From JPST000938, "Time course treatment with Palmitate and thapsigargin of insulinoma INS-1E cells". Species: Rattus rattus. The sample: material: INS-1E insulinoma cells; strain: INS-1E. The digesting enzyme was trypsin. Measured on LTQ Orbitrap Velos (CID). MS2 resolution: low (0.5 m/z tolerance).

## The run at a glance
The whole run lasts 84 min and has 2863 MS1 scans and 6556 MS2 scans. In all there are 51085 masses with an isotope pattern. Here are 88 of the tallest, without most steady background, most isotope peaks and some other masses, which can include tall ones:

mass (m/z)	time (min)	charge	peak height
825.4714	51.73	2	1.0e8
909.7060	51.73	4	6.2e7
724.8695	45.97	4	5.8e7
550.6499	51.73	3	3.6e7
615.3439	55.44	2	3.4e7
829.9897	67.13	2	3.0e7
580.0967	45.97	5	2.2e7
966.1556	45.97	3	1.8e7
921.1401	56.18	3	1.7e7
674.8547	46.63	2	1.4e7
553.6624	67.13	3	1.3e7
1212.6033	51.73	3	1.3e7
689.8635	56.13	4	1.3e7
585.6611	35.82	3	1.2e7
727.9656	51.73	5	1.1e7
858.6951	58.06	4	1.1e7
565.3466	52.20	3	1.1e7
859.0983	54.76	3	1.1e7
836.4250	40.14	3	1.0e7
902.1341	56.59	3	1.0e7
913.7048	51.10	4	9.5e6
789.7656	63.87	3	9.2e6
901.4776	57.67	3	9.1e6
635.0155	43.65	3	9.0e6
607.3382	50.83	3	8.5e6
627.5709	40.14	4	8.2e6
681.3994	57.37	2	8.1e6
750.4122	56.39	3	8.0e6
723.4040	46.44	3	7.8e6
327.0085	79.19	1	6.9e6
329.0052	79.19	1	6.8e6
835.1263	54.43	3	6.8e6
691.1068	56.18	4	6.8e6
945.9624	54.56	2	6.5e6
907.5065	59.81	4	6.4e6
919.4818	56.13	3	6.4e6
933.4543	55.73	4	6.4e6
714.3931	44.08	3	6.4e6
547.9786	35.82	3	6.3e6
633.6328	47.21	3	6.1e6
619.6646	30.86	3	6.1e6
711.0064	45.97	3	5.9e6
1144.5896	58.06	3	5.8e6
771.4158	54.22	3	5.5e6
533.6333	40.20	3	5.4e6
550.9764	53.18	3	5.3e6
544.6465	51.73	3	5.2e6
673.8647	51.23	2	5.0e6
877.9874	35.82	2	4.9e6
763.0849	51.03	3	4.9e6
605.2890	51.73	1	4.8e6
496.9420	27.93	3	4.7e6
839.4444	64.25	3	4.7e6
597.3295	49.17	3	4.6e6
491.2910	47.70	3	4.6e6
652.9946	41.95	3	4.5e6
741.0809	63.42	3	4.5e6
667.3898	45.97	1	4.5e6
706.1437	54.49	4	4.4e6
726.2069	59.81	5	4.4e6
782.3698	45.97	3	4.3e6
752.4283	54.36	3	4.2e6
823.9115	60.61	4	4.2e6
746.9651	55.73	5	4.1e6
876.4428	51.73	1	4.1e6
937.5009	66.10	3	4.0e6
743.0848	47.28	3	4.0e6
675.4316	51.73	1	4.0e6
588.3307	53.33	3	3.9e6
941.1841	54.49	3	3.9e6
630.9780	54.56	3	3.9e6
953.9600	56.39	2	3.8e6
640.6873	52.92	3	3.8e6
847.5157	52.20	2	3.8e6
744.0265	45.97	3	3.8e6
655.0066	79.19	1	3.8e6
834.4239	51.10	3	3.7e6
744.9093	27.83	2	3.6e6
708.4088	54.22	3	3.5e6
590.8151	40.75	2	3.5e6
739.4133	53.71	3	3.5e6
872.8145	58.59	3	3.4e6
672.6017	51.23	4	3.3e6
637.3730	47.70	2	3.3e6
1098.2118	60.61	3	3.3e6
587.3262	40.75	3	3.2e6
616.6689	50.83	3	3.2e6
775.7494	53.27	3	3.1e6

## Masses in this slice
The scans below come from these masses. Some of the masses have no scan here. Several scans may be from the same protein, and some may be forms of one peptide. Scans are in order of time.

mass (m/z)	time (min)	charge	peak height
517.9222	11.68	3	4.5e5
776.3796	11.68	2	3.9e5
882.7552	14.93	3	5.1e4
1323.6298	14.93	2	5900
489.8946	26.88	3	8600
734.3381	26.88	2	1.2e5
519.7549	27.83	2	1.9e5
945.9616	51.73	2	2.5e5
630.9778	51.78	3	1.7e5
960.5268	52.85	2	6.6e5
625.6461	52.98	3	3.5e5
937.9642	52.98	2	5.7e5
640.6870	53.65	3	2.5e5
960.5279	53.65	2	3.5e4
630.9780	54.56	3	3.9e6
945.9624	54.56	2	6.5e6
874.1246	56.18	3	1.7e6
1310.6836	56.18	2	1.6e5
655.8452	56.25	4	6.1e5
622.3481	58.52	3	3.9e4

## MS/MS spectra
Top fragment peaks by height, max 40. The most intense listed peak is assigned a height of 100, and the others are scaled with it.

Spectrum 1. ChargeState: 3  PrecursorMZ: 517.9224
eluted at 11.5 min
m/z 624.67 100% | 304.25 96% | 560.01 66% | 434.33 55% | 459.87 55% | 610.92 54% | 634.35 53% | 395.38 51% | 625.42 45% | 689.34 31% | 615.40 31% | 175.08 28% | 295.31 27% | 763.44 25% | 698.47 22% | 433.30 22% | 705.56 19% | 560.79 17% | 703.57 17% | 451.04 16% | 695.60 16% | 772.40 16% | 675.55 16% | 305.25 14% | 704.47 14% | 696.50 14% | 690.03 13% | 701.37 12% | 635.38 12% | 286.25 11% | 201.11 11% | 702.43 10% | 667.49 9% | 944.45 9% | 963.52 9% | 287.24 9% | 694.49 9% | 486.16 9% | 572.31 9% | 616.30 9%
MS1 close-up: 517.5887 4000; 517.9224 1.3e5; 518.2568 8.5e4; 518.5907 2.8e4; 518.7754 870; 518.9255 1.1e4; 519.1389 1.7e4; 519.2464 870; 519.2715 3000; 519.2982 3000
Leading candidate: [+304.2054]-EAEEAEREER (99%)
Source protein: DDRGK domain-containing protein 1 (Ddrgk1, D3ZAS9, Rattus norvegicus)
Ion assignments:
175.08 y1
304.25 y2
433.30 y3
295.31 y4++
395.38 y6++
459.87 y7++
560.01 y9++
434.33 b1
634.35 b3
763.44 b4
963.52 b6
624.67 b8++
689.34 b9++
286.25 y2-H2O
572.31 y4-NH3
701.37 y5-NH3
772.40 y6-NH3
635.38 b3 isotope

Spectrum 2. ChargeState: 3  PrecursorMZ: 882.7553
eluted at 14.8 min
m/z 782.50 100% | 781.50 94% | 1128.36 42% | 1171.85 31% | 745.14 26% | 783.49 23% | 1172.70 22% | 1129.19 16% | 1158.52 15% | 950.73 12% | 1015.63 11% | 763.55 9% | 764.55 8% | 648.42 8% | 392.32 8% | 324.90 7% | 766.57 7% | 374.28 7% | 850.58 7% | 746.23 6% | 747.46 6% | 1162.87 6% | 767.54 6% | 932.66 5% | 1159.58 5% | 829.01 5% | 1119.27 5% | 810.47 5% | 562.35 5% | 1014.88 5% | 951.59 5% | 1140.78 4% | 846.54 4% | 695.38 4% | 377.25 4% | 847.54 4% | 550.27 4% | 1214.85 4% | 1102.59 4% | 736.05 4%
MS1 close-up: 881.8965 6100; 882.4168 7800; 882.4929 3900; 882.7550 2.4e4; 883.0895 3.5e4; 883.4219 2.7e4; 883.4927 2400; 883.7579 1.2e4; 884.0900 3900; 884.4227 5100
Leading candidate: [+304.2054]-SPEEGAGPEPSGQSPATDSTRER (90%)
Source protein: Extended synaptotagmin-1 (Esyt1, Q9Z1X1, Rattus norvegicus)
Ion assignments:
648.42 y5
324.90 y5++
763.55 y6
745.14 y14++
950.73 y19++
1128.36 y22++
392.32 b1
932.66 b7
1158.52 b9
1171.85 b21++
846.54 y7-H2O
1102.59 y10-NH3
736.05 y14-H2O++
1159.58 b9 isotope

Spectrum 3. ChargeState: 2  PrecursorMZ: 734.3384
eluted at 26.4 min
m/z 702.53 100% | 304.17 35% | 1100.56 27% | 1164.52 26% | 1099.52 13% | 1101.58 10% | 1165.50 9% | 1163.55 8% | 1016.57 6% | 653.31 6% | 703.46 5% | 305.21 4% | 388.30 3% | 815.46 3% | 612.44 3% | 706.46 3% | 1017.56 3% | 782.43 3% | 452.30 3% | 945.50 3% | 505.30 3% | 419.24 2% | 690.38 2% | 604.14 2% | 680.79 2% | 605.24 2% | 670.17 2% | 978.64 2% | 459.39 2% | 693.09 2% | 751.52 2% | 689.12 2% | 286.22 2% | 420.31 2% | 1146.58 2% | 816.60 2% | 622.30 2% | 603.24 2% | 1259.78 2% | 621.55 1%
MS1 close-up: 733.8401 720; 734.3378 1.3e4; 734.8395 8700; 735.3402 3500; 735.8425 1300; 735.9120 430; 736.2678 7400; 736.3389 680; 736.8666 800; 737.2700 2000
Leading candidate: [+304.2054]-M[+15.9949]AYEYADER (99%)
Source protein: 28S ribosomal protein S14, mitochondrial (Mrps14, A0A8I6AAC9, Rattus norvegicus)
Ion assignments:
304.17 y2
419.24 y3
653.31 y5
782.43 y6
945.50 y7
1016.57 y8
452.30 b1
815.46 b4
978.64 b5
1164.52 b7
286.22 y2-H2O
505.30 b2-H2O
1146.58 b7-H2O
816.60 b4 isotope
1017.56 y8 isotope
1165.50 b7 isotope

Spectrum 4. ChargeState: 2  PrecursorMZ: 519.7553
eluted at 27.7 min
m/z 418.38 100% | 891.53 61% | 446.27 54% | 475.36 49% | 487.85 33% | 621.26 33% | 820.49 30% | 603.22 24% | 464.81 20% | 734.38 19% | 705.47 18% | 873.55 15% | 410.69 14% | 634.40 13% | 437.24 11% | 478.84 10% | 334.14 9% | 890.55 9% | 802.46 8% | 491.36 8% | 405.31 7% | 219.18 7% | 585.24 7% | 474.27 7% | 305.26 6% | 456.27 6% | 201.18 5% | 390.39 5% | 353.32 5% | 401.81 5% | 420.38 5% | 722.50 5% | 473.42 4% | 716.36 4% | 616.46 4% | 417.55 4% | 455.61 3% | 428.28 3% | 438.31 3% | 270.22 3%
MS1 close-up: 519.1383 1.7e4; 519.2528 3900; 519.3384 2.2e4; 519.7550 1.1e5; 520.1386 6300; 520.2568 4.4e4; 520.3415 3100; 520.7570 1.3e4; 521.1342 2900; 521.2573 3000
Leading candidate: no peptide assigned

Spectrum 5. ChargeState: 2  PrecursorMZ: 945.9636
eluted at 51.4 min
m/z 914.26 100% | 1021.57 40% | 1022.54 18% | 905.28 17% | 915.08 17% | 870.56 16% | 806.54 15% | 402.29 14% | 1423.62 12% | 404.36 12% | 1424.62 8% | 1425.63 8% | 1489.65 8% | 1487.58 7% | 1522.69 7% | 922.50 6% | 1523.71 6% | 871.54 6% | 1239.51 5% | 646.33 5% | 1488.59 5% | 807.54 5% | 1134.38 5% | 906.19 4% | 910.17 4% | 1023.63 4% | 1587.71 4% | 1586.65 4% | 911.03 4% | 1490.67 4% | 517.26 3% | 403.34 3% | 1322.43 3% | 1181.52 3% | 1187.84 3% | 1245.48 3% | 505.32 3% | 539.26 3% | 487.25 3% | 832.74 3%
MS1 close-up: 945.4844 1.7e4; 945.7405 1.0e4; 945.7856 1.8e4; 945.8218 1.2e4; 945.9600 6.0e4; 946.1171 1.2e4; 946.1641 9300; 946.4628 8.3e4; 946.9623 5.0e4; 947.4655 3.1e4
Leading candidate: [+304.2054]-VTM[+15.9949]W[+31.9898]VFEEDIGGR (90%)
Source protein: Glycerol-3-phosphate dehydrogenase [NAD(+)], cytoplasmic (Gpd1, O35077, Rattus norvegicus)
Ion assignments:
402.29 y4
517.26 y5
646.33 y6
922.50 y8
1021.57 y9
1239.51 y10
1487.58 y12
404.36 b1
505.32 b2
870.56 b4
1489.65 b9
487.25 b2-H2O
403.34 y4 isotope
871.54 b4 isotope
1022.54 y9 isotope
1488.59 y12 isotope
1490.67 b9 isotope

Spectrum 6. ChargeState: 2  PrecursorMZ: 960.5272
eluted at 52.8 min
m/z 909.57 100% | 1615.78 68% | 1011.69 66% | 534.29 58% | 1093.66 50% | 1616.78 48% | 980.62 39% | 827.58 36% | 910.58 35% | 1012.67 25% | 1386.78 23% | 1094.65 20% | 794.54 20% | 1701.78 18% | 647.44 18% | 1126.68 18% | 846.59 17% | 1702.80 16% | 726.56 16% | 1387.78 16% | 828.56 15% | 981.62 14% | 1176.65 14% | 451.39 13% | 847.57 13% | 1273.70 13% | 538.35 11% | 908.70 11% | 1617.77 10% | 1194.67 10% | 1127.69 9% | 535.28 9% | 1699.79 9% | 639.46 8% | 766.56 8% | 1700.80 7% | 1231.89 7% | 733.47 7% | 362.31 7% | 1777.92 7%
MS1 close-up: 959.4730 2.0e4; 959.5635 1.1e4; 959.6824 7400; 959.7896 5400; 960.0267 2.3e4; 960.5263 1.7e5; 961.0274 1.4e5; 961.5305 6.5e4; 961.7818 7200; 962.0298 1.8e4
Leading candidate: [+304.2054]-GGDLFDAITSSTK[+304.2054] (75%); else [+304.2054]-GGDLFDAITSTSK[+304.2054] (15%)
The fragments do not clearly separate these candidates.
Ion assignments under the best match:
451.39 y1
639.46 y3
726.56 y4
827.58 y5
1011.69 y7
1126.68 y8
1273.70 y9
1386.78 y10
362.31 b1
534.29 b3
647.44 b4
794.54 b5
909.57 b6
980.62 b7
1093.66 b8
1194.67 b9
1176.65 b9-H2O
766.56 a5
535.28 b3 isotope
828.56 y5 isotope
910.58 b6 isotope
981.62 b7 isotope
1012.67 y7 isotope
1094.65 b8 isotope
1127.69 y8 isotope
1387.78 y10 isotope

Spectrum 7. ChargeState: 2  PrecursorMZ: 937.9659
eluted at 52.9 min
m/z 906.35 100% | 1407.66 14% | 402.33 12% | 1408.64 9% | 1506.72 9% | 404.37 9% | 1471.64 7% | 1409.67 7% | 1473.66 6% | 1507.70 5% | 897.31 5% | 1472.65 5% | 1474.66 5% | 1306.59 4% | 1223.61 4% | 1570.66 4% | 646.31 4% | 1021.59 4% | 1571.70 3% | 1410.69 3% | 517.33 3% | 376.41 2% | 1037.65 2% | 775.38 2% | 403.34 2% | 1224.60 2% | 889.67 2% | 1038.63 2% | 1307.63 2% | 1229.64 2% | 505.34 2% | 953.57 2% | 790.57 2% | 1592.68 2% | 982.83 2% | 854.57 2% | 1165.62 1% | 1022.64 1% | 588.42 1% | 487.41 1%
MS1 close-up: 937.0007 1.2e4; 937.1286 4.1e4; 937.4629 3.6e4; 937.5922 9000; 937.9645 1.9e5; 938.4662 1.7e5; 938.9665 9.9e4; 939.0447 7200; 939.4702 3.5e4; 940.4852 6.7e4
Against scan 5, the neutral mass is about 16.00 Da lighter. Shared peaks include scan 5's b1, b2, y4, y5, y6 and y9. Moved by the same mass: that scan's b4 to 854.57, b9 to 1473.66, y10 to 1223.61, y12 to 1471.64.
Leading candidate: [+304.2054]-VTM[+15.9949]W[+15.9949]VFEEDIGGR (90%)
Source protein: Glycerol-3-phosphate dehydrogenase [NAD(+)], cytoplasmic (Gpd1, O35077, Rattus norvegicus)
Ion assignments:
402.33 y4
517.33 y5
646.31 y6
775.38 y7
1021.59 y9
1223.61 y10
1471.64 y12
404.37 b1
505.34 b2
854.57 b4
953.57 b5
1229.64 b7
1473.66 b9
487.41 b2-H2O
376.41 a1
403.34 y4 isotope
1022.64 y9 isotope
1224.60 y10 isotope
1472.65 y12 isotope
1474.66 b9 isotope

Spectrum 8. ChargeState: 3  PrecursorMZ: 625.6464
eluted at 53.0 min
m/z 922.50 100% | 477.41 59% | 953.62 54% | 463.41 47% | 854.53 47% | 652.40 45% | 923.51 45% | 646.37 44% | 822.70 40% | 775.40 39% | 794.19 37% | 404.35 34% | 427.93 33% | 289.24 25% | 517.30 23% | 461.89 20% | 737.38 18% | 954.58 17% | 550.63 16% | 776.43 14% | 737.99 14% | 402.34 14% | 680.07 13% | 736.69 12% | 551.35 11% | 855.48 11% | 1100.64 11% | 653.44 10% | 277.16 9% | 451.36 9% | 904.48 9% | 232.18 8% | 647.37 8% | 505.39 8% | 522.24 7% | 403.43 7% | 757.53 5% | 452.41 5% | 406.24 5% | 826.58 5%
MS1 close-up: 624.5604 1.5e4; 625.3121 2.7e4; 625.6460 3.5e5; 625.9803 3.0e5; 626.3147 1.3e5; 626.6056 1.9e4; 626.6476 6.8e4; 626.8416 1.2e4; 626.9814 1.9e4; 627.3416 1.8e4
Same neutral mass as scan 7, at another charge and at about the same time. The peaks in common include that scan's b1, b2, b4, b5, y4, y5, y6 and y7.
Leading candidate: [+304.2054]-VTM[+15.9949]W[+15.9949]VFEEDIGGR (90%)
Source protein: Glycerol-3-phosphate dehydrogenase [NAD(+)], cytoplasmic (Gpd1, O35077, Rattus norvegicus)
Ion assignments:
232.18 y2
289.24 y3
402.34 y4
517.30 y5
646.37 y6
775.40 y7
922.50 y8
461.89 y8++
736.69 y12++
404.35 b1
505.39 b2
652.40 b3
854.53 b4
427.93 b4++
953.62 b5
1100.64 b6
680.07 b8++
737.38 b9++
794.19 b10++
822.70 b11++
757.53 y7-H2O
904.48 y8-H2O
477.41 a2
826.58 a4
647.37 y6 isotope
653.44 b3 isotope
776.43 y7 isotope
855.48 b4 isotope
923.51 y8 isotope
954.58 b5 isotope

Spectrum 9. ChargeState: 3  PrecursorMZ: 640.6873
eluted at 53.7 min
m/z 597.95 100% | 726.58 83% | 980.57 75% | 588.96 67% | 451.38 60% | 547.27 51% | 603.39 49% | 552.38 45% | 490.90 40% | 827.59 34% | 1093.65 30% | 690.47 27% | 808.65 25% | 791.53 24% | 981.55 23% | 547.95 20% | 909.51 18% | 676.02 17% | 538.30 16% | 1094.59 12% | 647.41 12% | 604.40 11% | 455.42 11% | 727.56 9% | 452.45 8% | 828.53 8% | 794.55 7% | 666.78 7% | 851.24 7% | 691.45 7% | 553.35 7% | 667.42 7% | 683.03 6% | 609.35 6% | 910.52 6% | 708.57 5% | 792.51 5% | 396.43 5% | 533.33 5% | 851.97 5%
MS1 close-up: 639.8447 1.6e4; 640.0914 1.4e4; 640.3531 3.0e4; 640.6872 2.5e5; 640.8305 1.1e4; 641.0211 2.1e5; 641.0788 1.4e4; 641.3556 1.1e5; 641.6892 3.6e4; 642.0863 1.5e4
Leading candidate: [+304.2054]-GGDLFDAITSSTK[+304.2054] (85%)
Ion assignments:
451.38 y1
552.38 y2
726.58 y4
827.59 y5
647.41 b4
794.55 b5
909.51 b6
455.42 b6++
980.57 b7
490.90 b7++
1093.65 b8
547.27 b8++
597.95 b9++
708.57 y4-H2O
538.30 b8-H2O++
588.96 b9-H2O++
676.02 b11-H2O++
452.45 y1 isotope
553.35 y2 isotope
727.56 y4 isotope
828.53 y5 isotope
910.52 b6 isotope
981.55 b7 isotope
1094.59 b8 isotope

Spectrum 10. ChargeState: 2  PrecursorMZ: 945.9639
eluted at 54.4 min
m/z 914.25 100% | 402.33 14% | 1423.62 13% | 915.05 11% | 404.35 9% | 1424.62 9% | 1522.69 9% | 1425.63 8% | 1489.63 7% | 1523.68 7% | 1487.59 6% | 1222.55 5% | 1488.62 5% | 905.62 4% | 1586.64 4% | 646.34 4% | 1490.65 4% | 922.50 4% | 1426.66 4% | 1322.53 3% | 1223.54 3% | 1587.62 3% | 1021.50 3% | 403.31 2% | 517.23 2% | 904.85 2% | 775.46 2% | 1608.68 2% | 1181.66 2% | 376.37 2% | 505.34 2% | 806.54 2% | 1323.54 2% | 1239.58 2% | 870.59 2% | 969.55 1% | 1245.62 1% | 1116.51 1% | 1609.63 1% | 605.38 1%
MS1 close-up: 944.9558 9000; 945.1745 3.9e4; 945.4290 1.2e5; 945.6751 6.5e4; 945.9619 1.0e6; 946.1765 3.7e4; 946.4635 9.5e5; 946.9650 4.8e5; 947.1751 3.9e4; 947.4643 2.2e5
The same precursor as scan 5, but 3 min later. Shared peaks include scan 5's b2, b9, y4, y5, y6, y8, y9 and y12.
Leading candidate: [+304.2054]-VTM[+15.9949]W[+31.9898]VFEEDIGGR (90%)
Source protein: Glycerol-3-phosphate dehydrogenase [NAD(+)], cytoplasmic (Gpd1, O35077, Rattus norvegicus)
Ion assignments:
402.33 y4
517.23 y5
646.34 y6
775.46 y7
922.50 y8
1021.50 y9
1487.59 y12
404.35 b1
505.34 b2
969.55 b5
1116.51 b6
1245.62 b7
1489.63 b9
1222.55 y10-NH3
376.37 a1
403.31 y4 isotope
1223.54 y10-NH3 isotope
1488.62 y12 isotope
1490.65 b9 isotope

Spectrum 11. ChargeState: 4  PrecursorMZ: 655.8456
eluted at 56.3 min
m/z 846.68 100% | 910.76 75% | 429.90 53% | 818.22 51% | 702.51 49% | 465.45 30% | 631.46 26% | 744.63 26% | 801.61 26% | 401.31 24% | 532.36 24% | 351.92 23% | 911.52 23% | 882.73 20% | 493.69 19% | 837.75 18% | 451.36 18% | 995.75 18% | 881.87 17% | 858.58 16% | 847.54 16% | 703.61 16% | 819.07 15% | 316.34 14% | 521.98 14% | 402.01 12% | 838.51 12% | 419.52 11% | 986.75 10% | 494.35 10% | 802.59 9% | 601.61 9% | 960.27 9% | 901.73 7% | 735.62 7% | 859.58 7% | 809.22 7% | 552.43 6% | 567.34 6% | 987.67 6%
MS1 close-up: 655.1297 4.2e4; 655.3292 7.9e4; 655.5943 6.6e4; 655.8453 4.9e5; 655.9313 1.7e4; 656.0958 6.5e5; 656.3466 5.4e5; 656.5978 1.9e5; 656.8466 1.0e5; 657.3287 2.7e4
Leading candidate: [+304.2054]-NIVAVGAGFC[+57.0215]DGLGFGDNTK[+304.2054] (99%)
Source protein: Glycerol-3-phosphate dehydrogenase [NAD(+)], cytoplasmic (Gpd1, O35077, Rattus norvegicus)
Ion assignments:
451.36 y1
552.43 y2
838.51 y5
521.98 y7++
744.63 y11++
818.22 y12++
846.68 y13++
881.87 y14++
910.76 y15++
960.27 y16++
995.75 y17++
532.36 b2
631.46 b3
702.51 b4
351.92 b4++
801.61 b5
858.58 b6
429.90 b6++
465.45 b7++
567.34 b9++
735.62 y11-H2O++
986.75 b8 or y17-H2O++
703.61 b4 isotope
802.59 b5 isotope
859.58 b6 isotope

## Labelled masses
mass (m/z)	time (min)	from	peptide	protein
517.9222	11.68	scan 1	[+304.2054]-EAEEAEREER	Ddrgk1
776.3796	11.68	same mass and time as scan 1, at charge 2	[+304.2054]-EAEEAEREER	Ddrgk1
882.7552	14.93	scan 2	[+304.2054]-SPEEGAGPEPSGQSPATDSTRER	Esyt1
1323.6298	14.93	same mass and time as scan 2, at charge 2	[+304.2054]-SPEEGAGPEPSGQSPATDSTRER	Esyt1
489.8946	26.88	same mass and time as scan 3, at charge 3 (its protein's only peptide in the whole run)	[+304.2054]-M[+15.9949]AYEYADER	Mrps14 (rests on one peptide)
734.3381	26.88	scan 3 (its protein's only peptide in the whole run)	[+304.2054]-M[+15.9949]AYEYADER	Mrps14 (rests on one peptide)
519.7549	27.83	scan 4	unknown	-
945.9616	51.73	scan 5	[+304.2054]-VTM[+15.9949]W[+31.9898]VFEEDIGGR	Gpd1
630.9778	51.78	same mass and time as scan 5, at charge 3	[+304.2054]-VTM[+15.9949]W[+31.9898]VFEEDIGGR	Gpd1
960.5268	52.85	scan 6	[+304.2054]-GGDLFDAITSSTK[+304.2054] (uncertain)	-
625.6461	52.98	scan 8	[+304.2054]-VTM[+15.9949]W[+15.9949]VFEEDIGGR	Gpd1
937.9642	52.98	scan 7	[+304.2054]-VTM[+15.9949]W[+15.9949]VFEEDIGGR	Gpd1
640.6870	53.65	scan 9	[+304.2054]-GGDLFDAITSSTK[+304.2054]	-
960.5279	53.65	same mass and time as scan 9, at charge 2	[+304.2054]-GGDLFDAITSSTK[+304.2054]	-
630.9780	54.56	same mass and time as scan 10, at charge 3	[+304.2054]-VTM[+15.9949]W[+31.9898]VFEEDIGGR	Gpd1
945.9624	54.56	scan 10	[+304.2054]-VTM[+15.9949]W[+31.9898]VFEEDIGGR	Gpd1
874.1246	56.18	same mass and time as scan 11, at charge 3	[+304.2054]-NIVAVGAGFC[+57.0215]DGLGFGDNTK[+304.2054]	Gpd1
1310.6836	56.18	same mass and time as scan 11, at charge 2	[+304.2054]-NIVAVGAGFC[+57.0215]DGLGFGDNTK[+304.2054]	Gpd1
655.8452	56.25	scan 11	[+304.2054]-NIVAVGAGFC[+57.0215]DGLGFGDNTK[+304.2054]	Gpd1
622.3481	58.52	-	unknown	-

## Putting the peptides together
- Scans 5, 7, 8, 10 and 11: 2 peptides of Glycerol-3-phosphate dehydrogenase [NAD(+)], cytoplasmic (Gpd1, O35077, Rattus norvegicus). These scans cover residues 36-48 and 205-224 of its 349 residues.